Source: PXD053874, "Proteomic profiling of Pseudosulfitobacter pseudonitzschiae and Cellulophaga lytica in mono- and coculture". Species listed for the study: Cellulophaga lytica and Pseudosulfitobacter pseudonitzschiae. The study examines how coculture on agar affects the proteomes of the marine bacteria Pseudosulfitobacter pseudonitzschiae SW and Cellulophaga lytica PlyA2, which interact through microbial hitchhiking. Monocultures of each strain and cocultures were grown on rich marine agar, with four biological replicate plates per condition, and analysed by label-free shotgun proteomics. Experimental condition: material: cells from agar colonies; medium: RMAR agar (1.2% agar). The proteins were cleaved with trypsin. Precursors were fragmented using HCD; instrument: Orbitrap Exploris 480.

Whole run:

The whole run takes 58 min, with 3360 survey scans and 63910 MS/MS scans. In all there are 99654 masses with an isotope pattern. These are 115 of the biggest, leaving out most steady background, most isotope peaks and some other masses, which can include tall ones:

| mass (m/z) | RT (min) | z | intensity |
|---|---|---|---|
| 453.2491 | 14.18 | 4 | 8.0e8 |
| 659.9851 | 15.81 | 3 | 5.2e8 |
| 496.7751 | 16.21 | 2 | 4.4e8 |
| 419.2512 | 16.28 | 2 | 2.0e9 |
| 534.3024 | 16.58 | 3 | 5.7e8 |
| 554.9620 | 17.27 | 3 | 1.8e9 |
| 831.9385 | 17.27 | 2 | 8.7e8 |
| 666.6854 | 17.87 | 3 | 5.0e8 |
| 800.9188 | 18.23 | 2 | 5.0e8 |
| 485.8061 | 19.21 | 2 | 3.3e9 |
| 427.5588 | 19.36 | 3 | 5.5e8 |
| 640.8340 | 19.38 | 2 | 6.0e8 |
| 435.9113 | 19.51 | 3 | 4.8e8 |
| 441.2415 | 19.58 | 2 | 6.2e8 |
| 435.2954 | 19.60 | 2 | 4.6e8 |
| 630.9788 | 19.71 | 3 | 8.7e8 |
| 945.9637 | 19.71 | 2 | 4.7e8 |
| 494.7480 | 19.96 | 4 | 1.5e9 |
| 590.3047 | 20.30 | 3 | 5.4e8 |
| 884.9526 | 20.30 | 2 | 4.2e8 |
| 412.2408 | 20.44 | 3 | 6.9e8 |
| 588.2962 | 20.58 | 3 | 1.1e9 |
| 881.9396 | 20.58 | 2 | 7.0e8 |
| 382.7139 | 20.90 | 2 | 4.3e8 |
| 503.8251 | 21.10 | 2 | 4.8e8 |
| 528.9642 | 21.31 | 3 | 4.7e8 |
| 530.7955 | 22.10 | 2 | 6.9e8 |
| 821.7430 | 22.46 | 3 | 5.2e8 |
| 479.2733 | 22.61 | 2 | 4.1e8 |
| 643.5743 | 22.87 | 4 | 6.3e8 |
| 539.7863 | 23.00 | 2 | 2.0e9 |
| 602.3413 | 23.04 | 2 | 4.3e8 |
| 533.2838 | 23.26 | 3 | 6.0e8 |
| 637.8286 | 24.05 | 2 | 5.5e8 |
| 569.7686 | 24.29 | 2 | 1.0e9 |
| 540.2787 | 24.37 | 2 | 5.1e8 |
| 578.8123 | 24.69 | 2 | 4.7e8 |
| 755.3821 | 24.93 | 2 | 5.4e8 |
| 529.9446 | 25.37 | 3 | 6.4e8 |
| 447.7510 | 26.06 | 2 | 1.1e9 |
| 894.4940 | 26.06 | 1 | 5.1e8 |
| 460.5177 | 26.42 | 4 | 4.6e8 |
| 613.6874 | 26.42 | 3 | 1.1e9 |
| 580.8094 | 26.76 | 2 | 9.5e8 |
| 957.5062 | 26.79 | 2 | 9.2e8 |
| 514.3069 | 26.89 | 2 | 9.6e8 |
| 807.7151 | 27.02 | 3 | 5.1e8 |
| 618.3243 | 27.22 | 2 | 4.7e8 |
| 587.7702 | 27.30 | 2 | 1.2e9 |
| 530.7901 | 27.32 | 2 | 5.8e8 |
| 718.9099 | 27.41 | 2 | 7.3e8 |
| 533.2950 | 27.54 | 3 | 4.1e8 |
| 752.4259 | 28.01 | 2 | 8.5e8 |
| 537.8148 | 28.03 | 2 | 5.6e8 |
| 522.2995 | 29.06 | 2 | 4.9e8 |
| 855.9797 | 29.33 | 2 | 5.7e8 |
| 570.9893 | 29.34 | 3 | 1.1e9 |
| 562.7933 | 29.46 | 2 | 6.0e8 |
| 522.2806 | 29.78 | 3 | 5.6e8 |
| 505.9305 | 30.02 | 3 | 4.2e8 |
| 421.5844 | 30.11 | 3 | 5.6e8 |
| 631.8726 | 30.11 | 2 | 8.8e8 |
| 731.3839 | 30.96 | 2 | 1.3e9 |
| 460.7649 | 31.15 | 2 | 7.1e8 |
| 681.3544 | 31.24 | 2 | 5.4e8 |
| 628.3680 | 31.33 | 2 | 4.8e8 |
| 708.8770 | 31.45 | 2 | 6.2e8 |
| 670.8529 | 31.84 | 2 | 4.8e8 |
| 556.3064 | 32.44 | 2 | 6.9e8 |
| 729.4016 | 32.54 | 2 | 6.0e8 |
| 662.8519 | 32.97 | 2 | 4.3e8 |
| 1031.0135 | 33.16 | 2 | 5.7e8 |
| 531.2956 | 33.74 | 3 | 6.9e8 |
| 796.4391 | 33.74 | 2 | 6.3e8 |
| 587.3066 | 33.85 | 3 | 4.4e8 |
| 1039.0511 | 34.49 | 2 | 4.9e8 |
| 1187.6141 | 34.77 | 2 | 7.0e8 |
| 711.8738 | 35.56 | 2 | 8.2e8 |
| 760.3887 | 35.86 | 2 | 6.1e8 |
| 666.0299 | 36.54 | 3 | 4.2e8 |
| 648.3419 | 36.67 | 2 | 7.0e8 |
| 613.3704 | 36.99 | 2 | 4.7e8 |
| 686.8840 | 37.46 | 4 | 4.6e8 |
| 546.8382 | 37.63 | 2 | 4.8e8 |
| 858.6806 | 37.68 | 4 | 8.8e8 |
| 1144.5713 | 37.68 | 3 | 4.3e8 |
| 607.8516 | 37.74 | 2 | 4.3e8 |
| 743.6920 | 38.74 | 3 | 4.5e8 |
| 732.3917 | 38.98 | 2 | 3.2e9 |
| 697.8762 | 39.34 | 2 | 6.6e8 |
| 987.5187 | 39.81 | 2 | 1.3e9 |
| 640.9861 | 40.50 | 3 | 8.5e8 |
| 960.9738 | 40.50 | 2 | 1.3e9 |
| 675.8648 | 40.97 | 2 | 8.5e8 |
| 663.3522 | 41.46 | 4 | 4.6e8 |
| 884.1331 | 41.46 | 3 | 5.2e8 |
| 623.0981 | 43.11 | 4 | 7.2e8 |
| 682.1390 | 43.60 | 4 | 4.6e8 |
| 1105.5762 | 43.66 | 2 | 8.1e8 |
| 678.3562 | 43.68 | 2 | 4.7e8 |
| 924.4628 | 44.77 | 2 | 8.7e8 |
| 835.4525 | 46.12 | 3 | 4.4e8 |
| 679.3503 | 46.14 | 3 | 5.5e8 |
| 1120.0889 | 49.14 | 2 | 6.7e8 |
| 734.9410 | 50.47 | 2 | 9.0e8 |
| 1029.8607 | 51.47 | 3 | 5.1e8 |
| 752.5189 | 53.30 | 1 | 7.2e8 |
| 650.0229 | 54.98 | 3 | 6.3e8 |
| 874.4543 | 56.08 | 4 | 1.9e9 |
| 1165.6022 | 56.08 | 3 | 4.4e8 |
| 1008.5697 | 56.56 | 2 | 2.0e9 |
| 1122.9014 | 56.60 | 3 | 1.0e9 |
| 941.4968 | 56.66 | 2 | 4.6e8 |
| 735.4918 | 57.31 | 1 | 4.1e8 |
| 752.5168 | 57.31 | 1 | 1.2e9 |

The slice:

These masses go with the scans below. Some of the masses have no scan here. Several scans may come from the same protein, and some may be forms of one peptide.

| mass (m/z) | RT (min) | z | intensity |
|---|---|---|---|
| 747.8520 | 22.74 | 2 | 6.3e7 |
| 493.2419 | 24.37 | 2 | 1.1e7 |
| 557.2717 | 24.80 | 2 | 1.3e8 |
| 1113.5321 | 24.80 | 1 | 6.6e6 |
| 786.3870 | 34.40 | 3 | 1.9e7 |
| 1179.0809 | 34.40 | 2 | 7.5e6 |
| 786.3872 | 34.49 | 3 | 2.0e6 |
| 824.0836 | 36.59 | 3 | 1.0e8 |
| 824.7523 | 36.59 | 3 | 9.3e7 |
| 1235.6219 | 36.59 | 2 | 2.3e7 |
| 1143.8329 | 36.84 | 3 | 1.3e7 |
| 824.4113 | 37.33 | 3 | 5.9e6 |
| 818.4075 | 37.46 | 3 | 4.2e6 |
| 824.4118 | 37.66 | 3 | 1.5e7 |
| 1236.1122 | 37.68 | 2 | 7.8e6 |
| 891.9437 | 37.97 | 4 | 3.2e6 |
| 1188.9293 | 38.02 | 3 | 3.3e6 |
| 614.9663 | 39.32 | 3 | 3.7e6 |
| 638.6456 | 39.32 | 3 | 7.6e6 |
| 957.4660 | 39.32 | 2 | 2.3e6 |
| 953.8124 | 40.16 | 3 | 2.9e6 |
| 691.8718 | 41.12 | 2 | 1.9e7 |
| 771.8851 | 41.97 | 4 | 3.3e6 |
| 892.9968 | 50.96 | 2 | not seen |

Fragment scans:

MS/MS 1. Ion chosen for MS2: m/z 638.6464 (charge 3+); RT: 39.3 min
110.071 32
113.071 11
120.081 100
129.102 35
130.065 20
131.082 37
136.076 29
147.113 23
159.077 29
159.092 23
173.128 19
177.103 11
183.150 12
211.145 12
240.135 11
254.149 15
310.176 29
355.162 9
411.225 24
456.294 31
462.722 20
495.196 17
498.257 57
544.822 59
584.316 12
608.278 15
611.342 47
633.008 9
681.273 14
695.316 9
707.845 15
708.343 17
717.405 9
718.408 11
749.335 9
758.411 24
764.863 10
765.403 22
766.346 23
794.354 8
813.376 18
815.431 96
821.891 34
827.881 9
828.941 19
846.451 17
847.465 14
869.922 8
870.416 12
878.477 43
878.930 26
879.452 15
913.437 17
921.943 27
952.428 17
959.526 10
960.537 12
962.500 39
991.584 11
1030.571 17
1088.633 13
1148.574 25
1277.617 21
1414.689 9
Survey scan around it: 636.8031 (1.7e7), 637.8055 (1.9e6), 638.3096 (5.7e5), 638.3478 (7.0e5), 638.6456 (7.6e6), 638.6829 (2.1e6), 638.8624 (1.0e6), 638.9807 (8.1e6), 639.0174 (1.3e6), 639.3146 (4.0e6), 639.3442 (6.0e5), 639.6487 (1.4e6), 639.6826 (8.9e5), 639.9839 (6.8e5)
Candidate sequences:
#1 ASINNHEWFGFLSTYK	0.99
Source protein: TonB-dependent receptor plug (Celly_1082, F0REV6)
Annotation:
imm. H	110.071
imm. F	120.081
y1-H2O	129.102
a2	131.082
imm. Y	136.076
y1	147.113
b2	159.077
imm. W	159.092
b3-H2O	254.149
y2	310.176
y3	411.225
int. NNHE	495.196
y4	498.257
y5	611.342
y11++	707.845
y11++ isotope	708.343
y6	758.411
y12++	764.863
b7	766.346
y13-NH3++	813.376
y7	815.431
y13++	821.891
y14-NH3++	869.922
y15-NH3++	913.437
y15++	921.943
b8	952.428
y8	962.500
y9	1148.574
y10	1277.617
y11	1414.689
Likely also present: EKDILFHALENFPAIR [z=3] - y4 456.294, y6 717.405, y7 846.451, y8 959.526, y9 1030.571

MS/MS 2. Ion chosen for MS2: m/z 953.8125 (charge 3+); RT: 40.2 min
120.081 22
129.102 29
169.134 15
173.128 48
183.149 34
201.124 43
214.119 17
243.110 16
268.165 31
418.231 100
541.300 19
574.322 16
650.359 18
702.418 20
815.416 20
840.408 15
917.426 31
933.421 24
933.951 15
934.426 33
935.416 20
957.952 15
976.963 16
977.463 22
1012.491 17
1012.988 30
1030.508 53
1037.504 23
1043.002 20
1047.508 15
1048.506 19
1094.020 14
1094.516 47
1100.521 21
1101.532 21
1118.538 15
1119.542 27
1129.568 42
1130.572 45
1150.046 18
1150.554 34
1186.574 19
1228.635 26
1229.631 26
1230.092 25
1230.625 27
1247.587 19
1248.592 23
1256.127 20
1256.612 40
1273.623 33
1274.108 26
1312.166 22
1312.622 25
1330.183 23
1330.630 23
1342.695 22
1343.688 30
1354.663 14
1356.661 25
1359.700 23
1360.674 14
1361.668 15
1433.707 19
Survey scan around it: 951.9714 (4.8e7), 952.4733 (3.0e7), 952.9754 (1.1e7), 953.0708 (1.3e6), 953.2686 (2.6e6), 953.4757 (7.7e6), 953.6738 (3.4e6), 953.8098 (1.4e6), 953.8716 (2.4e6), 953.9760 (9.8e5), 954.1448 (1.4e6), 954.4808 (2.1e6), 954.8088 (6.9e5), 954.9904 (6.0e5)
Candidate sequences:
#1 SILSSALYASWGKGGGGGTAGNTDLFNTR as its M+1 isotope	0.90
Source protein: TonB-dependent receptor plug (Celly_1082, F0REV6)
Annotation:
imm. F	120.081
a2	173.128
b2	201.124
b6-H2O	541.300
y5	650.359
y18++	840.408
y20++	976.963
y20++ isotope	977.463
y21++	1012.491
y21++ isotope	1012.988
y9	1037.504
b23++	1047.508
y22++	1094.020
y22++ isotope	1094.516
y23++	1150.554
y12-H2O	1248.592

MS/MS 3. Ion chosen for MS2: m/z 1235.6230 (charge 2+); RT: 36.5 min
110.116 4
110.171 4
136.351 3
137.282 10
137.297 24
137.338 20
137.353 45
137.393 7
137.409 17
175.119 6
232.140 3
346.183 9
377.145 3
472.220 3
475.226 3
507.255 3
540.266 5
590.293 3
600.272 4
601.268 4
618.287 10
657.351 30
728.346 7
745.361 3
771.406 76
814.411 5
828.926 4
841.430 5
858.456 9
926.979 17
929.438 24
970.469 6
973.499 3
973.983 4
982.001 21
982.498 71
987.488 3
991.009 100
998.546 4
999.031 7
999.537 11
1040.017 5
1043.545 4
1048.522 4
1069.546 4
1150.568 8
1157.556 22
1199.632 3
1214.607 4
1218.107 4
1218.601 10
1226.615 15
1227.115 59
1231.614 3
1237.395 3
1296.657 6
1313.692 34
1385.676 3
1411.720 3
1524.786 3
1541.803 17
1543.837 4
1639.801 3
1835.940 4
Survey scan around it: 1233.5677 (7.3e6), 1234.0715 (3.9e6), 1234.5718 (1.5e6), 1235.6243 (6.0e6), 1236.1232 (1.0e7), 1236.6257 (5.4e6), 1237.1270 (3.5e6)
Candidate sequences:
#1 LGGFDQPVDLDNIVEINRENGR	0.99
Source protein: TonB-dependent receptor plug (Celly_1082, F0REV6)
Annotation:
y1	175.119
y2	232.140
y3	346.183
int. GGFD	377.145
b5-H2O	472.220
y4	475.226
int. PVDLD	540.266
a6	590.293
b6-H2O	600.272
b6-NH3	601.268
b6	618.287
y11++	657.351
y6-NH3	728.346
y13++	771.406
b8	814.411
y14++	828.926
y7-NH3	841.430
y7	858.456
y16++	926.979
b9	929.438
y8-NH3	970.469
y17-H2O++	982.001
y17-NH3++	982.498
y8	987.488
y17++	991.009
y18-NH3++	1040.017
y18++	1048.522
y9-NH3	1069.546
y20++	1150.568
b11	1157.556
p-H2O++	1226.615
p-NH3++	1227.115
y11-NH3	1296.657
y11	1313.692
y13-NH3	1524.786
y13	1541.803
y14-NH3	1639.801
y16-NH3	1835.940

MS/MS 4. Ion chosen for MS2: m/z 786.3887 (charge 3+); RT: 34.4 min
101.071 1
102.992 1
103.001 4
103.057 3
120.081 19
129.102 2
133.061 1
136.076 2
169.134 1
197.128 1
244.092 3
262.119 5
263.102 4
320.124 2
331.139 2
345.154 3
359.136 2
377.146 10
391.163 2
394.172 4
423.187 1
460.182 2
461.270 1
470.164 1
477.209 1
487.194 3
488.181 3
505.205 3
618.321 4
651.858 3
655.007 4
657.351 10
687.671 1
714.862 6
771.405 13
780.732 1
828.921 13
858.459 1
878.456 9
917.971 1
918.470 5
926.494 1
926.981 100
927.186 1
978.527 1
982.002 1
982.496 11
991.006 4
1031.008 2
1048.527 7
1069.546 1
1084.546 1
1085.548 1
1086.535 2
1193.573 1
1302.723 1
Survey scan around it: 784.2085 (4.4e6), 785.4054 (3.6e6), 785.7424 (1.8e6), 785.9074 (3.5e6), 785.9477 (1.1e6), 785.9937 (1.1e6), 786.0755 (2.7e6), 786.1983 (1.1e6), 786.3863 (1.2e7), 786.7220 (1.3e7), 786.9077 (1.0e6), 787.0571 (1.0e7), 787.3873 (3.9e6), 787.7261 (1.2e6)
Relative to scan 3, the neutral mass is about 113.09 Da lighter. Recurring here: that scan's y7, y11++, y13++, y14++, y16++, y17++ and y18++. Shifted by that mass: that scan's b6 to 505.205 (b5 here).
Candidate sequences:
#1 GGFDQPVDLDNIVEINRENGR	0.90
Source protein: TonB-dependent receptor plug (Celly_1082, F0REV6)
Annotation:
imm. Q	101.071
imm. F	120.081
int. PV-CO	169.134
int. PV	197.128
int. DQ	244.092
b3	262.119
int. FD	263.102
int. GFD	320.124
b4-H2O	359.136
b4	377.146
int. FDQ	391.163
a5	477.209
b5-H2O	487.194
b5-NH3	488.181
b5	505.205
y11++	657.351
y12++	714.862
y13++	771.405
y14++	828.921
y7	858.459
y15++	878.456
y16-H2O++	917.971
y16-NH3++	918.470
y16++	926.981
y17-H2O++	982.002
y17-NH3++	982.496
y17++	991.006
y18++	1048.527
y9-NH3	1069.546

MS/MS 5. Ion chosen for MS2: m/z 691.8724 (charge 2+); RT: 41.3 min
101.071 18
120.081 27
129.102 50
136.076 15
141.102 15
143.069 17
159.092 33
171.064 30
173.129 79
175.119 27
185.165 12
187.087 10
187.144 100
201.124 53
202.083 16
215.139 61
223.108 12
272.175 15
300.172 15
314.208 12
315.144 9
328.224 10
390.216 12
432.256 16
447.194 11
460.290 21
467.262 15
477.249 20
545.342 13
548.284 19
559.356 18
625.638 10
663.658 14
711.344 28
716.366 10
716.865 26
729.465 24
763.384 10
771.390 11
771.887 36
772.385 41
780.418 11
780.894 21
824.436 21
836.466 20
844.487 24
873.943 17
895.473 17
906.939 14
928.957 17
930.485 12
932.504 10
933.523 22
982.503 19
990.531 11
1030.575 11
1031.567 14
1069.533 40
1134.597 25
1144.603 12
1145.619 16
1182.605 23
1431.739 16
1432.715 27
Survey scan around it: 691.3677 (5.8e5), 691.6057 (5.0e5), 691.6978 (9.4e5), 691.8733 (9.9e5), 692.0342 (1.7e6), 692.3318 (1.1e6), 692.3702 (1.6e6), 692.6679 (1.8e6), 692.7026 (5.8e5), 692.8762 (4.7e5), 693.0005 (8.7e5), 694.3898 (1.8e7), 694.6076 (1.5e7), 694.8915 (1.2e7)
Candidate sequences:
#1 SILSSALYASWGK	0.99
Source protein: TonB-dependent receptor plug (Celly_1082, F0REV6)
Annotation:
y1-H2O	129.102
imm. Y	136.076
imm. W	159.092
a2	173.129
b2	201.124
b3	314.208
y3	390.216
y4	477.249
y5	548.284
y6	711.344
y7	824.436
y8	895.473
y9	982.503
y10	1069.533
y11	1182.605
Likely also present: TILWQGTENWDALLKER [z=3] - y1 175.119, b2 215.139, b3 328.224, y3 432.256, y4 545.342, y6 729.465, y7 844.487, y8 1030.575

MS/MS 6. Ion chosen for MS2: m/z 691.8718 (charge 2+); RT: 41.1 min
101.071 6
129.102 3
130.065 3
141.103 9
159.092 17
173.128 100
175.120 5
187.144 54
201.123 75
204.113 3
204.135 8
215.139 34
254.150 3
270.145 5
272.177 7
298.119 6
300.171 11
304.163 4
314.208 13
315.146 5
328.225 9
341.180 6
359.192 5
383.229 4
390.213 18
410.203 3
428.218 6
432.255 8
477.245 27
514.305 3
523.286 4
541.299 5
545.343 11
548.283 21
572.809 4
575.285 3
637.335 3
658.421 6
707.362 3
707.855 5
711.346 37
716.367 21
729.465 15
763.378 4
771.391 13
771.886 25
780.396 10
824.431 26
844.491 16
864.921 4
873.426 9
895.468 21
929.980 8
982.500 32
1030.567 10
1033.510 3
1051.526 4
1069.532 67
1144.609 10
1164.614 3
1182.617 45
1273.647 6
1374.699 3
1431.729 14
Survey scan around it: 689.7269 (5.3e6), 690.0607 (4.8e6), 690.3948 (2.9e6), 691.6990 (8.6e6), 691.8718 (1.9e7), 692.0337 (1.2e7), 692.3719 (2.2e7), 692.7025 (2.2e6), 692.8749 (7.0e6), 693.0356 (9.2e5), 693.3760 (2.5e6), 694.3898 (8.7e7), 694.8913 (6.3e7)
The same precursor as scan 5 and at about the same time. Shared peaks include scan 5's y4, y5, y6, y7, y8, y9, y10 and y11.
Candidate sequences:
#1 SILSSALYASWGK	0.99
Source protein: TonB-dependent receptor plug (Celly_1082, F0REV6)
Annotation:
y1-H2O	129.102
imm. W	159.092
a2	173.128
b2	201.123
y2	204.135
b3	314.208
int. LSSA	359.192
b4-H2O	383.229
y3	390.213
y4	477.245
b6-H2O	541.299
y5	548.283
y6	711.346
y7	824.431
y8	895.468
y9	982.500
y10-H2O	1051.526
y10	1069.532
y11-H2O	1164.614
y11	1182.617
Likely also present: TILWQGTENWDALLKER [z=3] - y1 175.120, b2 215.139, y2 304.163, b3 328.225, y3 432.255, b4 514.305, y4 545.343, y5 658.421, y6 729.465, y7 844.491, y8 1030.567, y9 1144.609, y10 1273.647, y11 1374.699, y12 1431.729

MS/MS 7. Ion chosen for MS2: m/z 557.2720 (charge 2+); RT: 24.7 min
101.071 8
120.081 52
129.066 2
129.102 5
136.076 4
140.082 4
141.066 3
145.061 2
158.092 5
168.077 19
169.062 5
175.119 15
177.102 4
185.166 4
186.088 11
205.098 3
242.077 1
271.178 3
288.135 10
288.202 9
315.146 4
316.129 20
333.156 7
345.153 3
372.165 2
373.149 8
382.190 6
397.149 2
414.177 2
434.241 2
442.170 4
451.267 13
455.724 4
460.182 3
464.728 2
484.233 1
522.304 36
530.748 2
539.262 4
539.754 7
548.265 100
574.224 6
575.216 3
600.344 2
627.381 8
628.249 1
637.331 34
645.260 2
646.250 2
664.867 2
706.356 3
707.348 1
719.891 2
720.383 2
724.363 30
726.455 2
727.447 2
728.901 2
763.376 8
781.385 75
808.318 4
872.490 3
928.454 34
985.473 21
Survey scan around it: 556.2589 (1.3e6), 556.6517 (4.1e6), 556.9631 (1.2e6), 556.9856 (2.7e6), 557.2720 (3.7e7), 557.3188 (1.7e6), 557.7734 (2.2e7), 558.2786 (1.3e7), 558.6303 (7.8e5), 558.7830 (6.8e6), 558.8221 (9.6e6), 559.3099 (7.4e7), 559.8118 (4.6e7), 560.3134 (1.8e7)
Candidate sequences:
#1 QGFGSDAYLR	0.99
Source protein: TonB-dependent receptor plug (Celly_1082, F0REV6)
Annotation:
a1	101.071
imm. F	120.081
imm. Y	136.076
int. GS	145.061
a2	158.092
b2-H2O	168.077
b2-NH3	169.062
y1	175.119
int. GF-CO	177.102
b2	186.088
int. GF	205.098
y2-NH3	271.178
y2	288.202
b3-H2O	315.146
b3-NH3	316.129
b3	333.156
b4-H2O	372.165
b4-NH3	373.149
y7-H2O++	382.190
y3-NH3	434.241
y3	451.267
y8-H2O++	455.724
b5-NH3	460.182
y8++	464.728
y9-H2O++	484.233
y4	522.304
p-H2O++	548.265
b6-H2O	574.224
y5	637.331
b7-H2O	645.260
b7-NH3	646.250
y6-H2O	706.356
y6	724.363
y7-H2O	763.376
y7	781.385
y8	928.454
y9	985.473

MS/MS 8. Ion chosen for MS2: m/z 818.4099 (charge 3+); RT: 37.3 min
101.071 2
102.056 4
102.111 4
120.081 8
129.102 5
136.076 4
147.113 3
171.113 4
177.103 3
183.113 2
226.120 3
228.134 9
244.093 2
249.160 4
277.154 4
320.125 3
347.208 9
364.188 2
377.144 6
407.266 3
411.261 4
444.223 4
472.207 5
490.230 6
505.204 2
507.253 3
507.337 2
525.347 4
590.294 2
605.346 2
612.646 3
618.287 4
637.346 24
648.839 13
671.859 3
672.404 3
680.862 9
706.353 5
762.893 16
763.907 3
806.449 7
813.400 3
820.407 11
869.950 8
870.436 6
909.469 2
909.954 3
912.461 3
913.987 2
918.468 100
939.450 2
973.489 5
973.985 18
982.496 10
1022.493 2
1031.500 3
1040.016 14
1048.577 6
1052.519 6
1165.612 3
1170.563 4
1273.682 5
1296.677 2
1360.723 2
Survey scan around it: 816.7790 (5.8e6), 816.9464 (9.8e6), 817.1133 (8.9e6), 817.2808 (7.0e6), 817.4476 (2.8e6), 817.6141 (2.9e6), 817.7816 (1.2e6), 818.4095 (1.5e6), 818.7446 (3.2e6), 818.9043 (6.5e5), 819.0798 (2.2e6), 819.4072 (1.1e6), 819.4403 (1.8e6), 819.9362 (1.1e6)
Candidate sequences:
#1 LGGFDQPVDLDNIVEINREN(-nh3)GR	0.35
#2 LGGFDQPVDLDNIVEIN(-nh3)RENGR	0.30
Localization is not certain.
Source protein: TonB-dependent receptor plug (Celly_1082, F0REV6), if the peptide is right
Annotation for the leading candidate:
imm. Q	101.071
imm. E	102.056
imm. F	120.081
b2	171.113
int. QP	226.120
b3	228.134
int. DQ	244.093
int. GFD	320.125
int. GGFD	377.144
b5	490.230
a6	590.294
b6	618.287
y11++	648.839
y12++	706.353
y13++	762.893
y14++	820.407
y15++	869.950
y16-H2O++	909.469
y16-NH3++	909.954
y16++	918.468
y17-H2O++	973.489
y17-NH3++	973.985
y17++	982.496
y18-NH3++	1031.500
y18++	1040.016
y9-NH3	1052.519
y10-NH3	1165.612
y21++	1170.563
y11	1296.677

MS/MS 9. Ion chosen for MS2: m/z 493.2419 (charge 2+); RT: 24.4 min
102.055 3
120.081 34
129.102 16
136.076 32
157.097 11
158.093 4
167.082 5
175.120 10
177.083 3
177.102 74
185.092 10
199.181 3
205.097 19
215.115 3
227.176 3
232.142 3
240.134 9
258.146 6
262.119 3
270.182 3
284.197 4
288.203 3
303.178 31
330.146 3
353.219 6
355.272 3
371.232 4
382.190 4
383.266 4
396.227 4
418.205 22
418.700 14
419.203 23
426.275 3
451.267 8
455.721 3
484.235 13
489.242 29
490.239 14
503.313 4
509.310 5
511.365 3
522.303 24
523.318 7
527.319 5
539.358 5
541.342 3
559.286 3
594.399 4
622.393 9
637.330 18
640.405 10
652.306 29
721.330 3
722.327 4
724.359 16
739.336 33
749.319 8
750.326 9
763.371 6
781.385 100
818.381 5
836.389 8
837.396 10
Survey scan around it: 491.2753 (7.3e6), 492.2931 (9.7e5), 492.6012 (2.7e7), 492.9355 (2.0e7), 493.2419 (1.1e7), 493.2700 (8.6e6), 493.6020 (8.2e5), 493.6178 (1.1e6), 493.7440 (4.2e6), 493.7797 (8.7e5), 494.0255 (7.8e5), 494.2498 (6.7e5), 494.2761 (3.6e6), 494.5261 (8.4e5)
Against scan 7, the neutral mass is about 128.06 Da lighter. Recurring here: scan 7's y1, y2, y3, y4, y5, y6 and y7. Shifted by that mass: that scan's b3 to 205.097 (b2 here).
Candidate sequences:
#1 GFGSDAYLR	0.99
Source protein: TonB-dependent receptor plug (Celly_1082, F0REV6)
Annotation:
imm. F	120.081
imm. Y	136.076
y1-NH3	158.093
y1	175.120
a2	177.102
b2	205.097
b3	262.119
y2	288.203
y7-H2O++	382.190
y3	451.267
y8-H2O++	455.721
p-H2O++	484.235
y4	522.303
y5	637.330
y6	724.359
y7-H2O	763.371
y7	781.385

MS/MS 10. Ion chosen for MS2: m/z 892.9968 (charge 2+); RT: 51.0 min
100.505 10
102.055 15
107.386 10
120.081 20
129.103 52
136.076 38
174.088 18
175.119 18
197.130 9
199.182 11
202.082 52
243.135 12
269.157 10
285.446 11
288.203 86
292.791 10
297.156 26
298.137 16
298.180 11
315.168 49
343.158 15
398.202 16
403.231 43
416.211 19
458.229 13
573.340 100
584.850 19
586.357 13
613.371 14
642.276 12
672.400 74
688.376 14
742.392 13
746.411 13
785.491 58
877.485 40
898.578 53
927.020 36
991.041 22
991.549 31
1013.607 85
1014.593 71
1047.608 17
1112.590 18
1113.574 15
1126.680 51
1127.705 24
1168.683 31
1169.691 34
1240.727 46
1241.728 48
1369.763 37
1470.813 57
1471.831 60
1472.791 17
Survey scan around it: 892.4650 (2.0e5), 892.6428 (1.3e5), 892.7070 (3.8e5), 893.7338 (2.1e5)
Candidate sequences:
#1 NSLTENLDLLVGIDLR	0.99
Source protein: TonB-dependent receptor plug (Celly_1082, F0REV6)
Annotation:
imm. E	102.055
a2	174.088
y1	175.119
b2	202.082
y2	288.203
b3-H2O	297.156
b3-NH3	298.137
b3	315.168
b4-H2O	398.202
y3	403.231
b4	416.211
y5	573.340
b6-NH3	642.276
y6	672.400
y7	785.491
y8	898.578
y9	1013.607
b10	1113.574
y10	1126.680
y11	1240.727
y11 isotope	1241.728
y12	1369.763
y13	1470.813

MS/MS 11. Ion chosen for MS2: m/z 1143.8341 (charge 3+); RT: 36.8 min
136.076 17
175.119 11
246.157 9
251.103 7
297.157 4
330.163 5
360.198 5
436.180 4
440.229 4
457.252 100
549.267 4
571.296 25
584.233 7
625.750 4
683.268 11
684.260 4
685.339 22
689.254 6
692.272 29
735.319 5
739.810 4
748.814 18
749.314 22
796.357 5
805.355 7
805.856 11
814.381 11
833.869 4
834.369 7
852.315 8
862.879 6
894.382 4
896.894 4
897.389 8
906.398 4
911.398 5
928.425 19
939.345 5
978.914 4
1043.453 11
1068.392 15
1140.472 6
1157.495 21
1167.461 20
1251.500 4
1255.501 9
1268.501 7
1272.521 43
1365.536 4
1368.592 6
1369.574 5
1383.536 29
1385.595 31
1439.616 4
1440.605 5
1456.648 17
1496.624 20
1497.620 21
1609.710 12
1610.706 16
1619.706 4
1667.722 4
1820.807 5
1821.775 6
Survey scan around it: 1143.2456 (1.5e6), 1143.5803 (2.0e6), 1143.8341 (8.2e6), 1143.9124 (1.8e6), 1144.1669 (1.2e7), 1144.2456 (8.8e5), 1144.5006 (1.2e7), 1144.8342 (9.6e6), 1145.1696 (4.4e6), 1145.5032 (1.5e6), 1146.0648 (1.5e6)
Candidate sequences:
#1 DYTGDHYSEVTDLLGGSYALDNDNENNPNAR	0.99
Source protein: TonB-dependent receptor plug (Celly_1082, F0REV6)
Annotation:
imm. Y	136.076
y1	175.119
y2	246.157
a2	251.103
int. EVT	330.163
y3	360.198
y4-NH3	440.229
y4	457.252
y5	571.296
b10++	584.233
b11-H2O++	625.750
b12-H2O++	683.268
y6	685.339
b6	689.254
b12++	692.272
b13-H2O++	739.810
b13++	748.814
b13++ isotope	749.314
b14++	805.355
b14++ isotope	805.856
y7	814.381
b15++	833.869
b15++ isotope	834.369
b7	852.315
b17-H2O++	896.894
b17-H2O++ isotope	897.389
y8-NH3	911.398
y8	928.425
b8	939.345
y9	1043.453
b9	1068.392
y10-NH3	1140.472
y10	1157.495
b10	1167.461
y11-NH3	1255.501
b11	1268.501
y11	1272.521
b12-H2O	1365.536
y12-NH3	1368.592
b12	1383.536
y12	1385.595
y13-NH3	1439.616
y13	1456.648
b13	1496.624
b13 isotope	1497.620
b14	1609.710
b14 isotope	1610.706
y14	1619.706

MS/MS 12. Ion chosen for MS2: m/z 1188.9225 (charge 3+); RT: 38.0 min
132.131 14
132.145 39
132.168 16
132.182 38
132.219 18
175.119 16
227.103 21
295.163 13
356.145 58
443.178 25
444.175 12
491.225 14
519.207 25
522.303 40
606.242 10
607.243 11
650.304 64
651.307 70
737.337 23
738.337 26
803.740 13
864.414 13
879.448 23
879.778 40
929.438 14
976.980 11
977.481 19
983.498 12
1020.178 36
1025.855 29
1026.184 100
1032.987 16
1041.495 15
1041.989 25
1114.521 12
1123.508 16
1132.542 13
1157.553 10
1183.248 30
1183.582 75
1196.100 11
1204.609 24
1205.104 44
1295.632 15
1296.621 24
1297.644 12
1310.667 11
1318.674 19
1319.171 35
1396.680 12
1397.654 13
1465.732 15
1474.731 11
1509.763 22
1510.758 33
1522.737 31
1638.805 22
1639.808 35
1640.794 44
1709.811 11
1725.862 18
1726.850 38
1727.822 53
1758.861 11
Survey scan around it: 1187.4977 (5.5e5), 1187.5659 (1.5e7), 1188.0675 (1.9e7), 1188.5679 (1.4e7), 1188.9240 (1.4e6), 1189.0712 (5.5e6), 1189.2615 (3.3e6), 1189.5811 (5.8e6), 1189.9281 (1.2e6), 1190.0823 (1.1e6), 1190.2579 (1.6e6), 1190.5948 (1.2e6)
Compared with scan 3, the neutral mass is about 1094.51 Da heavier. Shared peaks include that scan's b9, b11 and y1. Moved by the same mass, divided by the ion's charge: scan 3's y11++ to 1204.609 (y21++ here), y13++ to 1318.674 (y23++ here).
Candidate sequences:
#1 LGGFDQPVDLDNIVEINRENGRQGFGSDAYLR	0.90
Source protein: TonB-dependent receptor plug (Celly_1082, F0REV6)
Annotation:
y1	175.119
y4	522.303
b9	929.438
y17++	976.980
y17++ isotope	977.481
y18-NH3++	1032.987
y18++	1041.495
y18++ isotope	1041.989
b11	1157.553
p-NH3+++	1183.248
p-NH3+++ isotope	1183.582
y21-NH3++	1196.100
y21++	1204.609
y21++ isotope	1205.104
b24-NH3++	1310.667
y23++	1318.674
b24++	1319.171
b14-H2O	1465.732
b16	1725.862

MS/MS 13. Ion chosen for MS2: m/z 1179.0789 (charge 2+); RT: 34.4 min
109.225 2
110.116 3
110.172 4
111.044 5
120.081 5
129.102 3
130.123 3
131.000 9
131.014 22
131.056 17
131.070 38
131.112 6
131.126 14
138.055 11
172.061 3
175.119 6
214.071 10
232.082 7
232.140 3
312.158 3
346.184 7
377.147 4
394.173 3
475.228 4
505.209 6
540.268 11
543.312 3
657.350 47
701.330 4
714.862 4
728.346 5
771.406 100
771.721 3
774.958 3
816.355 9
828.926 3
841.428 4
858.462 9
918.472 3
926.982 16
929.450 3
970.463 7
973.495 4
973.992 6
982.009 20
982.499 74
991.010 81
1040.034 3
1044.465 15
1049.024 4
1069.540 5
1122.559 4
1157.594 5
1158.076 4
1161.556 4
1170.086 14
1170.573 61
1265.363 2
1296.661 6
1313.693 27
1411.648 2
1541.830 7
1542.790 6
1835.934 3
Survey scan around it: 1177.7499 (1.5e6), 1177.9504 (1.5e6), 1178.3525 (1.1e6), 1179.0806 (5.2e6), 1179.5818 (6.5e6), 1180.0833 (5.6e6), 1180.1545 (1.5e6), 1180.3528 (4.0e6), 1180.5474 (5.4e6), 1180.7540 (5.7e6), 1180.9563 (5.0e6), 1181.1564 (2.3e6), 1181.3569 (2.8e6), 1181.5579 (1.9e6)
Same neutral mass as scan 4, in a different charge state and at about the same time. The peaks in common include scan 4's b5, y7, y11++, y12++, y13++, y14++, y16++ and y17++.
Candidate sequences:
#1 GGFDQPVDLDNIVEINRENGR	0.99
Source protein: TonB-dependent receptor plug (Celly_1082, F0REV6)
Annotation:
imm. F	120.081
y1	175.119
y2	232.140
int. PVD	312.158
y3	346.184
b4	377.147
y4	475.228
b5	505.209
int. PVDLD	540.268
y11++	657.350
b7	701.330
y12++	714.862
y6-NH3	728.346
y13++	771.406
b8	816.355
y14++	828.926
y7-NH3	841.428
y7	858.462
y16-NH3++	918.472
y16++	926.982
b9	929.450
y8-NH3	970.463
y17-H2O++	982.009
y17-NH3++	982.499
y17++	991.010
b10	1044.465
y9-NH3	1069.540
p-H2O++	1170.086
p-NH3++	1170.573
y11-NH3	1296.661
y11	1313.693
y13	1541.830
y16-NH3	1835.934

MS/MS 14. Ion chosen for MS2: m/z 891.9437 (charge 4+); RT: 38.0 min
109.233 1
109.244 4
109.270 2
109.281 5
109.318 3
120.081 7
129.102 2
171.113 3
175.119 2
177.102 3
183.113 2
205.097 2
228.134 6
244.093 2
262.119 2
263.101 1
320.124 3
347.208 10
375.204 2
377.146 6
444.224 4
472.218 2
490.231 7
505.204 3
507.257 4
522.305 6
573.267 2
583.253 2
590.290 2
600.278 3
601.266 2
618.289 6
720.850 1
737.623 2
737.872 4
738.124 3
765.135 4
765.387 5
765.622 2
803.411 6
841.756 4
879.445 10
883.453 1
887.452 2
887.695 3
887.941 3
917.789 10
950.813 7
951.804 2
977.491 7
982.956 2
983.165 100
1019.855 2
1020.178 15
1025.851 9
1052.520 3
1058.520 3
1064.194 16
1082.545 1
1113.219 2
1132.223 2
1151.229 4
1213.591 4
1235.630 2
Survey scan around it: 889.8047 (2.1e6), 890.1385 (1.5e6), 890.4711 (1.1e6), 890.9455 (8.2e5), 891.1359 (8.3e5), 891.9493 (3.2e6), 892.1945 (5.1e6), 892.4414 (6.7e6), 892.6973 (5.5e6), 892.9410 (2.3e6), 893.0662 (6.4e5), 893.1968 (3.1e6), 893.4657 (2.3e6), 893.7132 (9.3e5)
Candidate sequences:
#1 LGGFDQPVDLDNIVEINRENGRQGFGSDAYLR	0.90
Source protein: TonB-dependent receptor plug (Celly_1082, F0REV6)
Annotation:
imm. F	120.081
b2	171.113
y1	175.119
int. GF-CO	177.102
int. GF	205.097
b3	228.134
int. DQ	244.093
int. GGF	262.119
int. FD	263.101
int. GFD	320.124
a4	347.208
b4	375.204
int. GGFD	377.146
b5-H2O	472.218
b5	490.231
y4	522.305
b6-H2O	600.278
b6-NH3	601.266
b6	618.289
y13++	720.850
y20+++	765.387
y21+++	803.411
y22+++	841.756
y23+++	879.445
p-H2O++++	887.452
p-NH3++++	887.695
p-NH3++++ isotope	887.941
y24+++	917.789
y25+++	950.813
y26+++	983.165
y27+++	1025.851
y28+++	1064.194
y19-NH3++	1082.545
y29+++	1113.219
y30+++	1132.223
y31+++	1151.229

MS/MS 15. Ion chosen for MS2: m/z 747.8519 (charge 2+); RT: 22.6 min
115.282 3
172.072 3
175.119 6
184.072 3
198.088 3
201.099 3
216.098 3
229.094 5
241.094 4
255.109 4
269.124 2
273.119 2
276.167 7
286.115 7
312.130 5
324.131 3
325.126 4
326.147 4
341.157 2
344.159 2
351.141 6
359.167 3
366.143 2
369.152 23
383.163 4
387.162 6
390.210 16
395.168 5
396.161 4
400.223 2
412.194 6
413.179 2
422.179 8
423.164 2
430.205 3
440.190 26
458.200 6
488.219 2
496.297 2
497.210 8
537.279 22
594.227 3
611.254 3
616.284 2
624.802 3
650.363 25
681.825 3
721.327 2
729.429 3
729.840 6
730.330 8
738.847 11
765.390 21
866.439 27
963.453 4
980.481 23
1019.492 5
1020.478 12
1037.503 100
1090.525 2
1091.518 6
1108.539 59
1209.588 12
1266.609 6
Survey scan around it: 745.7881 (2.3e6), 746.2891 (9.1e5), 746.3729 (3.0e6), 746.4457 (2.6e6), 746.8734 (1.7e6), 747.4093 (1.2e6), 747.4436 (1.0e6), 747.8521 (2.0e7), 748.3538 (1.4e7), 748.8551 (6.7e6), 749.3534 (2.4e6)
Candidate sequences:
#1 GGGGGTAGNTDLFNTR	0.99
Source protein: TonB-dependent receptor plug (Celly_1082, F0REV6)
Annotation:
b3	172.072
y1	175.119
int. NT-H2O	198.088
a4	201.099
int. NT	216.098
b4	229.094
int. GNT-H2O	255.109
int. GNT	273.119
y2	276.167
b5	286.115
int. TAGN	344.159
a6	359.167
b6-H2O	369.152
b6	387.162
y3	390.210
a7	430.205
b7-H2O	440.190
b7	458.200
b8-H2O	497.210
y4	537.279
b9-H2O	611.254
y12-H2O++	624.802
y5	650.363
y14-H2O++	681.825
p-H2O++	738.847
y6	765.390
y7	866.439
y8-NH3	963.453
y8	980.481
y9-H2O	1019.492
y9-NH3	1020.478
y9	1037.503
y10-H2O	1090.525
y10-NH3	1091.518
y10	1108.539
y11	1209.588
y12	1266.609

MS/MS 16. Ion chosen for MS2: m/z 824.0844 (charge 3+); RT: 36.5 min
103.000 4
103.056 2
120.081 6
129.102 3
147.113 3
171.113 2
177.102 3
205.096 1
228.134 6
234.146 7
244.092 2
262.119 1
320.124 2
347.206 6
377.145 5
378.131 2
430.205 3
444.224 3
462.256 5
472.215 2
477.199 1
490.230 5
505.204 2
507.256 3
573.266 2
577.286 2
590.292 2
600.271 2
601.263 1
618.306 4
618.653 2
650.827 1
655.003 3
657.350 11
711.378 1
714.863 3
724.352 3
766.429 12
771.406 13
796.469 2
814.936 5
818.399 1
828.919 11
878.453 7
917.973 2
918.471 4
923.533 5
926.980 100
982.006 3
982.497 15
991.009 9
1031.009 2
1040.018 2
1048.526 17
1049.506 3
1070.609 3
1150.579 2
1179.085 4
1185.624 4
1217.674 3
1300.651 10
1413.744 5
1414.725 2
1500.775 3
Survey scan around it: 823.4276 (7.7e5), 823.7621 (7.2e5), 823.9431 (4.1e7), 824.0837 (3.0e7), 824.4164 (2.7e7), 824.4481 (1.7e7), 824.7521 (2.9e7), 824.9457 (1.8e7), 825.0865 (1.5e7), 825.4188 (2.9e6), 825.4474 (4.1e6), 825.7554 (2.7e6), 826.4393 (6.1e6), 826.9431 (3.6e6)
Same neutral mass as scan 3, at another charge and at about the same time. The peaks in common include that scan's y11++, y13++, y14++, y16++, y17++ and y18++.
Candidate sequences:
#1 LGGFDQPVDLDNIVEINRENGR	0.99
Source protein: TonB-dependent receptor plug (Celly_1082, F0REV6)
Annotation:
imm. F	120.081
b2	171.113
int. GF-CO	177.102
int. GF	205.096
b3	228.134
int. DQ	244.092
int. GGF	262.119
int. GFD	320.124
int. GGFD	377.145
b5-H2O	472.215
b5	490.230
b6-NH3	601.263
y11++	657.350
y12++	714.863
y13++	771.406
y14++	828.919
y15++	878.453
y16-H2O++	917.973
y16-NH3++	918.471
y16++	926.980
y17-H2O++	982.006
y17-NH3++	982.497
y17++	991.009
y18-NH3++	1040.018
y18++	1048.526
y21++	1179.085
Likely also present: DTGRPALIVFDDLSK [z=2] - y1 147.113, y2 234.146, b4 430.205, y4 462.256, y5 577.286, b7 711.378, y6 724.352, b9 923.533, b11 1185.624, y11 1217.674, b12 1300.651, b13 1413.744, b14 1500.775

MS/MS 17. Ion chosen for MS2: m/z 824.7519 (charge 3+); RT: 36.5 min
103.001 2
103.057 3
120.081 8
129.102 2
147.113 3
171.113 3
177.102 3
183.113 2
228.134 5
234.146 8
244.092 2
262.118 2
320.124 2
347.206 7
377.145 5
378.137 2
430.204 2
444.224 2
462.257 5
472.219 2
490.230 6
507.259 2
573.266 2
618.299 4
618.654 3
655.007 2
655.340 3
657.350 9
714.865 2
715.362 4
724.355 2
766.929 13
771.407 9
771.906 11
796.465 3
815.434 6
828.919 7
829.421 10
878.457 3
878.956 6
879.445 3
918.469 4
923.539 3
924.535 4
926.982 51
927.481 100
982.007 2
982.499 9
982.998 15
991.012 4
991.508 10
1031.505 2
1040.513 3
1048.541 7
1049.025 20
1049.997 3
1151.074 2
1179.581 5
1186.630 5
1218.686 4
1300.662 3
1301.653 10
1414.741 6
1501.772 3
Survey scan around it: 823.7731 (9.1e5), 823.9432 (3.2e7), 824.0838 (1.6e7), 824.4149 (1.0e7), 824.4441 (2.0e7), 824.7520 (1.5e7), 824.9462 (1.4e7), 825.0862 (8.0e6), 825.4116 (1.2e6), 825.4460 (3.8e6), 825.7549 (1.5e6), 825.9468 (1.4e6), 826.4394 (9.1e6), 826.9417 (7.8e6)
Candidate sequences:
#1 LGGFDQPVDLDNIVEINRENGR as its M+2 isotope	0.80
#2 LGGFDQ(deam)PVDLDNIVEINRENGR as its M+1 isotope	0.05
The 1 Da shift has two readings: isotope or deamidation.
Source protein: TonB-dependent receptor plug (Celly_1082, F0REV6)
Annotation for the leading candidate:
imm. F	120.081
b2	171.113
b3	228.134
int. GGF	262.118
int. GFD	320.124
int. GGFD	377.145
b5-H2O	472.219
b5	490.230
y11++	657.350
y12++	714.865
y12++ isotope	715.362
y13++	771.407
y13++ isotope	771.906
y14++	828.919
y14++ isotope	829.421
y15++	878.457
y15++ isotope	878.956
y16-NH3++	918.469
y16++	926.982
y16++ isotope	927.481
y17-H2O++	982.007
y17-NH3++	982.499
y17-NH3++ isotope	982.998
y17++	991.012
y17++ isotope	991.508

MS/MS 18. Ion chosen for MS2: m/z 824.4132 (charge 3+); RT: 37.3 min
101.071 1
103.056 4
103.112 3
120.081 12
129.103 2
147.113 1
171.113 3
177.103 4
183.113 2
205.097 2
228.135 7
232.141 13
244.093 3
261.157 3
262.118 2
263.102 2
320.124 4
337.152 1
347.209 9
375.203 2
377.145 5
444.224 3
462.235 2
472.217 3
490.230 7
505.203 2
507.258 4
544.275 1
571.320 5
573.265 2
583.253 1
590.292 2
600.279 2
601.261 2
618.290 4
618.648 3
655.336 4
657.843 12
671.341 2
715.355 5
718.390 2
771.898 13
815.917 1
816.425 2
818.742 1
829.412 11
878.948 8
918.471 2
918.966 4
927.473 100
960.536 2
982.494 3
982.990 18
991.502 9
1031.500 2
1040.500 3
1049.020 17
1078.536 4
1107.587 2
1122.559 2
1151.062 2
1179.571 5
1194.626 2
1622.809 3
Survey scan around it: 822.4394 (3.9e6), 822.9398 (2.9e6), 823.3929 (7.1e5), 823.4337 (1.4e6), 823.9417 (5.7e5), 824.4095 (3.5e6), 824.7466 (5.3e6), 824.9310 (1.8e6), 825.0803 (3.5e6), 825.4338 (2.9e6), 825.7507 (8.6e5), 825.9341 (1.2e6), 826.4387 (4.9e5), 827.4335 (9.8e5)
Against scan 3, the neutral mass is about 0.99 Da heavier. Recurring here: that scan's b6 and y2. Shifted by that mass, divided by the ion's charge: that scan's y11++ to 657.843, y13++ to 771.898, y14++ to 829.412, y16++ to 927.473, y17++ to 991.502.
Candidate sequences:
#1 LGGFDQPVDLDNIVEINREN(deam)GR	0.95
Source protein: TonB-dependent receptor plug (Celly_1082, F0REV6)
Annotation:
imm. Q	101.071
imm. F	120.081
b2	171.113
int. GF-CO	177.103
int. GF	205.097
b3	228.135
y2	232.141
int. DQ	244.093
int. GGF	262.118
int. FD	263.102
int. GFD	320.124
a4	347.209
b4	375.203
int. GGFD	377.145
a5	462.235
b5-H2O	472.217
b5	490.230
y9++	544.275
a6	590.292
b6-H2O	600.279
b6-NH3	601.261
b6	618.290
y11++	657.843
y12++	715.355
y13++	771.898
p-NH3+++	818.742
y14++	829.412
y15++	878.948
y16-H2O++	918.471
y16-NH3++	918.966
y16++	927.473
y17-H2O++	982.494
y17-NH3++	982.990
y17++	991.502
y18-NH3++	1040.500
y18++	1049.020
y19++	1122.559
y20++	1151.062
y21++	1179.571

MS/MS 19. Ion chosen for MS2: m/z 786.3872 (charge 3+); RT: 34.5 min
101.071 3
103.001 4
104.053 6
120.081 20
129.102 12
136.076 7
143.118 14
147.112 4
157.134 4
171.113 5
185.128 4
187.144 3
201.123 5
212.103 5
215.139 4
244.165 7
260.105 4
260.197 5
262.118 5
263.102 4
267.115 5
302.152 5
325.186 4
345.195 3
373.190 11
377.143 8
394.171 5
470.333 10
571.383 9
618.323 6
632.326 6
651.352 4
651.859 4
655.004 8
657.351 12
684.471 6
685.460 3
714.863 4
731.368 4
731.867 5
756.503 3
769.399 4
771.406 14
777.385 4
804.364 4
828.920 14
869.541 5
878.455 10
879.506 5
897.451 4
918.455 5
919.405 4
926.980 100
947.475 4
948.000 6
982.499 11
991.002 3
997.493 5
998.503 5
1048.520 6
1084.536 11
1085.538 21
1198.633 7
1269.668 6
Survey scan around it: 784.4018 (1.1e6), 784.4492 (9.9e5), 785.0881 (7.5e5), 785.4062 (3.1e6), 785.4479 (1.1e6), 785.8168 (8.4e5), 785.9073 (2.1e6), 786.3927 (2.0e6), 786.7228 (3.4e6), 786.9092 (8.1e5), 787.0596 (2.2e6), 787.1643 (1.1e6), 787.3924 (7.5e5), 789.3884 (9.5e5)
Same neutral mass as scan 13, at another charge and at about the same time. The peaks in common include that scan's b4, y11++, y12++, y13++, y14++, y16++ and y17++.
Candidate sequences:
#1 GGFDQPVDLDNIVEINRENGR	0.90
Source protein: TonB-dependent receptor plug (Celly_1082, F0REV6)
Annotation:
imm. Q	101.071
imm. F	120.081
b3	262.118
int. FD	263.102
int. QPV	325.186
y6++	373.190
b4	377.143
y11++	657.351
y12++	714.863
y13++	771.406
y14++	828.920
y15++	878.455
y16++	926.980
y17-NH3++	982.499
y17++	991.002
b18-H2O++	997.493
y18++	1048.520

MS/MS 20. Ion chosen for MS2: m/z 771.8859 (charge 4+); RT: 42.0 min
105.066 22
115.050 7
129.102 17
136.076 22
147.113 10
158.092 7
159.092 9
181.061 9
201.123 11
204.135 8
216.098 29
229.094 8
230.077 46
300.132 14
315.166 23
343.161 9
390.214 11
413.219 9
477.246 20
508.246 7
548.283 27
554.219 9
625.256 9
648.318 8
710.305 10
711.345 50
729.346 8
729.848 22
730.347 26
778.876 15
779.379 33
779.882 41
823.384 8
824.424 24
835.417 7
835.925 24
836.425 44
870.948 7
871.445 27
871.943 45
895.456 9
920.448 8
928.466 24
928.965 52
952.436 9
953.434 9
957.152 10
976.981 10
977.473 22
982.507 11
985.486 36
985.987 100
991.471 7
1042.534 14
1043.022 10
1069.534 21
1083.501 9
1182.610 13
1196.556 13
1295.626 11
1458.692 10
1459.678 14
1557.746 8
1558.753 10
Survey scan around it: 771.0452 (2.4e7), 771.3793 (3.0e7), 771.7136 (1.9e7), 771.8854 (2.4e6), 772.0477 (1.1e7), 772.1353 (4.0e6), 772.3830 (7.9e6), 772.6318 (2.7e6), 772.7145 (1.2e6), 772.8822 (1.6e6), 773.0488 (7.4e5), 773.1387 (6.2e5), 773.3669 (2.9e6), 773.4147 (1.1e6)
Against scan 5, the neutral mass is about 1701.78 Da heavier. Recurring here: scan 5's y4, y5, y6, y7, y8, y9, y10 and y11.
Candidate sequences:
#1 SQTSLNHYWNIN(deam)DKSILSSALYASWGK	0.60
#2 SQTSLNHYWN(deam)INDKSILSSALYASWGK	0.10
#3 SQTSLNHYWNINDKSILSSALYASWGK as its M+1 isotope	0.10
#4 SQTSLN(deam)HYWNINDKSILSSALYASWGK	0.10
Source protein: TonB-dependent receptor plug (Celly_1082, F0REV6)
Annotation for the leading candidate:
y1-H2O	129.102
imm. Y	136.076
y1	147.113
imm. W	159.092
y2	204.135
b2	216.098
int. SLN	315.166
int. NIN(deam)	343.161
y3	390.214
y4	477.246
y5	548.283
y6	711.345
b12++	730.347
y7	824.424
y16++	870.948
y8	895.456
y25+++	957.152
y9	982.507
b18-H2O++	1043.022
y10	1069.534
y11	1182.610
b23-H2O++	1295.626
b12	1459.678

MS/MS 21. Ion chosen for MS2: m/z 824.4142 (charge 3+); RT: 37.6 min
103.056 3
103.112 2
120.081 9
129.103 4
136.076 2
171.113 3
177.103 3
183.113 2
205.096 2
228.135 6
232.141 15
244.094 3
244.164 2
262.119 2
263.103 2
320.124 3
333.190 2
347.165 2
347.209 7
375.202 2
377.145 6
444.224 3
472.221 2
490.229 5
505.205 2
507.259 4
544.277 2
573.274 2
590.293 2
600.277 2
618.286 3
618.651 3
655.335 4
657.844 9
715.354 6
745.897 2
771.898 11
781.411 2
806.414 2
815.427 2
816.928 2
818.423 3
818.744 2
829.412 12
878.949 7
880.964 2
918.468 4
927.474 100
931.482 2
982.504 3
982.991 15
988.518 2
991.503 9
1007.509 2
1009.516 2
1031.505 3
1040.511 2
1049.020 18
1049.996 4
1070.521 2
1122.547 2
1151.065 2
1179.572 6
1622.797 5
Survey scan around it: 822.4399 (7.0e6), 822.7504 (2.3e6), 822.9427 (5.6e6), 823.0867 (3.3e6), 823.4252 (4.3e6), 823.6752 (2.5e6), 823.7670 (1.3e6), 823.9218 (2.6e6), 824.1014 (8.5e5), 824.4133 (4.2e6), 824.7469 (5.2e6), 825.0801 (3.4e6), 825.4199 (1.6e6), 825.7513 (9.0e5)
The same precursor as scan 18 and at about the same time. Shared peaks include scan 18's y14++, y15++, y16++, y17++, y18++, y19++, y20++ and y21++.
Candidate sequences:
#1 LGGFDQPVDLDNIVEINREN(deam)GR	0.98
Source protein: TonB-dependent receptor plug (Celly_1082, F0REV6)
Annotation:
imm. F	120.081
b2	171.113
int. GF-CO	177.103
int. GF	205.096
b3	228.135
y2	232.141
int. DQ	244.094
int. GGF	262.119
int. FD	263.103
int. GFD	320.124
y3	347.165
a4	347.209
b4	375.202
int. GGFD	377.145
b5-H2O	472.221
b5	490.229
y9++	544.277
a6	590.293
b6-H2O	600.277
b6	618.286
y11++	657.844
b7	715.354
y13++	771.898
p-H2O+++	818.423
p-NH3+++	818.744
y14++	829.412
y15++	878.949
y16-H2O++	918.468
y16++	927.474
y17-H2O++	982.504
y17-NH3++	982.991
y17++	991.503
y18-NH3++	1040.511
y18++	1049.020
y9-NH3	1070.521
y19++	1122.547
y20++	1151.065
y21++	1179.572

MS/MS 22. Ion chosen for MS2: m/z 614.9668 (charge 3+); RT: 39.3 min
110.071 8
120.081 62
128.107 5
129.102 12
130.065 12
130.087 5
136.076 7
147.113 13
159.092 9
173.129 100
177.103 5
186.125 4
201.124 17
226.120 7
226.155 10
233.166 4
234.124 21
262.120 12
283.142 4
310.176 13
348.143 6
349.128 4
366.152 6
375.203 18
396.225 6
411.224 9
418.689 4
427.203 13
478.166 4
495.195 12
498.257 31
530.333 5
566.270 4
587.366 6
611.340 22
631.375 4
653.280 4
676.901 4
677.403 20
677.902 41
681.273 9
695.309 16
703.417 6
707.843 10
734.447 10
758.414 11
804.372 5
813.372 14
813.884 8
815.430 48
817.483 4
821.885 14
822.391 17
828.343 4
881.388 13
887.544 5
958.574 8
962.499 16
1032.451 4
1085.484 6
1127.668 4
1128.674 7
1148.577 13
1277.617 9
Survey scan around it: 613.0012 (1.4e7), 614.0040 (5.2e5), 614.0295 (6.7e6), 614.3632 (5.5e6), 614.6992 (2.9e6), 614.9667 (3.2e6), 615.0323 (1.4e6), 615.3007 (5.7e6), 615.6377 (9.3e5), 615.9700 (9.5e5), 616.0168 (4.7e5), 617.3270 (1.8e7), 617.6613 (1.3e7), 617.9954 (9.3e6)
Against scan 1, the neutral mass is about 71.04 Da lighter. The two peak together, so the shorter may have broken off the longer in the ion source. Recurring here: that scan's y5, y6, y7, y8, y9, y10, y11++ and y13++. Moved by the same mass: scan 1's b7 to 695.309 (b6 here), b8 to 881.388 (b7 here).
Candidate sequences:
#1 SINNHEWFGFLSTYK	0.99
Source protein: TonB-dependent receptor plug (Celly_1082, F0REV6)
Annotation:
imm. H	110.071
imm. F	120.081
y1-H2O	129.102
y1-NH3	130.087
imm. Y	136.076
y1	147.113
imm. W	159.092
a2	173.129
b2	201.124
y2	310.176
int. NNH	366.152
y3	411.224
int. NNHE	495.195
y4	498.257
b5	566.270
y5	611.340
b6	695.309
y11++	707.843
y6	758.414
y13-NH3++	813.372
y7	815.430
y13++	821.885
y13++ isotope	822.391
b7	881.388
y8	962.499
b9	1085.484
y9	1148.577
y10	1277.617

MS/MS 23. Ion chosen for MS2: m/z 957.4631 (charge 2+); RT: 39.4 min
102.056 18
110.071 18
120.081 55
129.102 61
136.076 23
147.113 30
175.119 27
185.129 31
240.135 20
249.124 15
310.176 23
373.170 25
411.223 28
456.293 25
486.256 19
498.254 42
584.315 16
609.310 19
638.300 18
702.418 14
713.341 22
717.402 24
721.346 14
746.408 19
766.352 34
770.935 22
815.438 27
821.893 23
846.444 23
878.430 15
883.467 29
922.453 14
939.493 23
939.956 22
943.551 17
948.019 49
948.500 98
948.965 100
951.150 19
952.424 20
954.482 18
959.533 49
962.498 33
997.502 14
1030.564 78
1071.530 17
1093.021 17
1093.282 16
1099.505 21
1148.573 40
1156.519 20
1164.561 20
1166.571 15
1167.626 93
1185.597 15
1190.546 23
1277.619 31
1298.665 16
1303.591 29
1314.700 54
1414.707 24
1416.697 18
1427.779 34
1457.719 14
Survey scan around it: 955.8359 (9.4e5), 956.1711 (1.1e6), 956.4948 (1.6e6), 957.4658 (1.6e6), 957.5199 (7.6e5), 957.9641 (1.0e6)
The same neutral mass as scan 1, at another charge and at about the same time. Shared peaks include that scan's y3, y4, y7, y8, y9, y10, y11 and y13++.
Candidate sequences:
#1 ASINNHEWFGFLSTYK	0.99
Source protein: TonB-dependent receptor plug (Celly_1082, F0REV6)
Annotation:
imm. E	102.056
imm. H	110.071
imm. F	120.081
y1-H2O	129.102
imm. Y	136.076
y1	147.113
y2	310.176
y3	411.223
y4	498.254
b7	766.352
y7	815.438
y13++	821.893
y14++	878.430
p-NH3++	948.965
b8	952.424
y8	962.498
b9	1099.505
y9	1148.573
b10	1156.519
y10	1277.619
b11	1303.591
y11	1414.707
b12	1416.697

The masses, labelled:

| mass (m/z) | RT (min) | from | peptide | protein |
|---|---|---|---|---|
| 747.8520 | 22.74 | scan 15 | GGGGGTAGNTDLFNTR | TonB-dependent receptor plug (F0REV6) |
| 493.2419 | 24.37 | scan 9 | GFGSDAYLR | TonB-dependent receptor plug (F0REV6) |
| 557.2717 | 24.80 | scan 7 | QGFGSDAYLR | TonB-dependent receptor plug (F0REV6) |
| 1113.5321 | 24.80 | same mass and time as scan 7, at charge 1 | QGFGSDAYLR | TonB-dependent receptor plug (F0REV6) |
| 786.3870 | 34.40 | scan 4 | GGFDQPVDLDNIVEINRENGR | TonB-dependent receptor plug (F0REV6) |
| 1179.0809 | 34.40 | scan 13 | GGFDQPVDLDNIVEINRENGR | TonB-dependent receptor plug (F0REV6) |
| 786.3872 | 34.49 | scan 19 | GGFDQPVDLDNIVEINRENGR | TonB-dependent receptor plug (F0REV6) |
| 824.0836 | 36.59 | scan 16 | LGGFDQPVDLDNIVEINRENGR | TonB-dependent receptor plug (F0REV6) |
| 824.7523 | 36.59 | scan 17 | LGGFDQPVDLDNIVEINRENGR as its M+2 isotope (uncertain) | TonB-dependent receptor plug (F0REV6) |
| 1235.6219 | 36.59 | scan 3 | LGGFDQPVDLDNIVEINRENGR | TonB-dependent receptor plug (F0REV6) |
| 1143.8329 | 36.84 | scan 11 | DYTGDHYSEVTDLLGGSYALDNDNENNPNAR | TonB-dependent receptor plug (F0REV6) |
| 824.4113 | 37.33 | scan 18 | LGGFDQPVDLDNIVEINREN(deam)GR | TonB-dependent receptor plug (F0REV6) |
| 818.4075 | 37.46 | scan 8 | LGGFDQPVDLDNIVEINREN(-nh3)GR (only a guess) | TonB-dependent receptor plug (F0REV6), if the peptide is right |
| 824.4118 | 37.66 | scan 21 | LGGFDQPVDLDNIVEINREN(deam)GR | TonB-dependent receptor plug (F0REV6) |
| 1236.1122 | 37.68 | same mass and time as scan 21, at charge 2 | LGGFDQPVDLDNIVEINREN(deam)GR | TonB-dependent receptor plug (F0REV6) |
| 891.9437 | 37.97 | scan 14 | LGGFDQPVDLDNIVEINRENGRQGFGSDAYLR | TonB-dependent receptor plug (F0REV6) |
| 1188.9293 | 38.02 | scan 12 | LGGFDQPVDLDNIVEINRENGRQGFGSDAYLR | TonB-dependent receptor plug (F0REV6) |
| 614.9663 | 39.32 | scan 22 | SINNHEWFGFLSTYK | TonB-dependent receptor plug (F0REV6) |
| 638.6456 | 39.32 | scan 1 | ASINNHEWFGFLSTYK | TonB-dependent receptor plug (F0REV6) |
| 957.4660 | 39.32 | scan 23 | ASINNHEWFGFLSTYK | TonB-dependent receptor plug (F0REV6) |
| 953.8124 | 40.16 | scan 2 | SILSSALYASWGKGGGGGTAGNTDLFNTR as its M+1 isotope | TonB-dependent receptor plug (F0REV6) |
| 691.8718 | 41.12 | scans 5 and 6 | SILSSALYASWGK | TonB-dependent receptor plug (F0REV6) |
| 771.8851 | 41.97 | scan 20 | SQTSLNHYWNIN(deam)DKSILSSALYASWGK (modification uncertain) | TonB-dependent receptor plug (F0REV6) |
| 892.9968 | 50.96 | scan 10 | NSLTENLDLLVGIDLR | TonB-dependent receptor plug (F0REV6) |

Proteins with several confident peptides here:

- Scans 1, 2, 3, 4, 5, 6, 7, 9, 10, 11, 12, 13, 14, 15, 16, 17, 18, 19, 20, 21, 22 and 23: 13 peptides of TonB-dependent receptor plug (Celly_1082, F0REV6). These scans cover residues 357-494 of its 843 residues. Scan 8 may belong here too.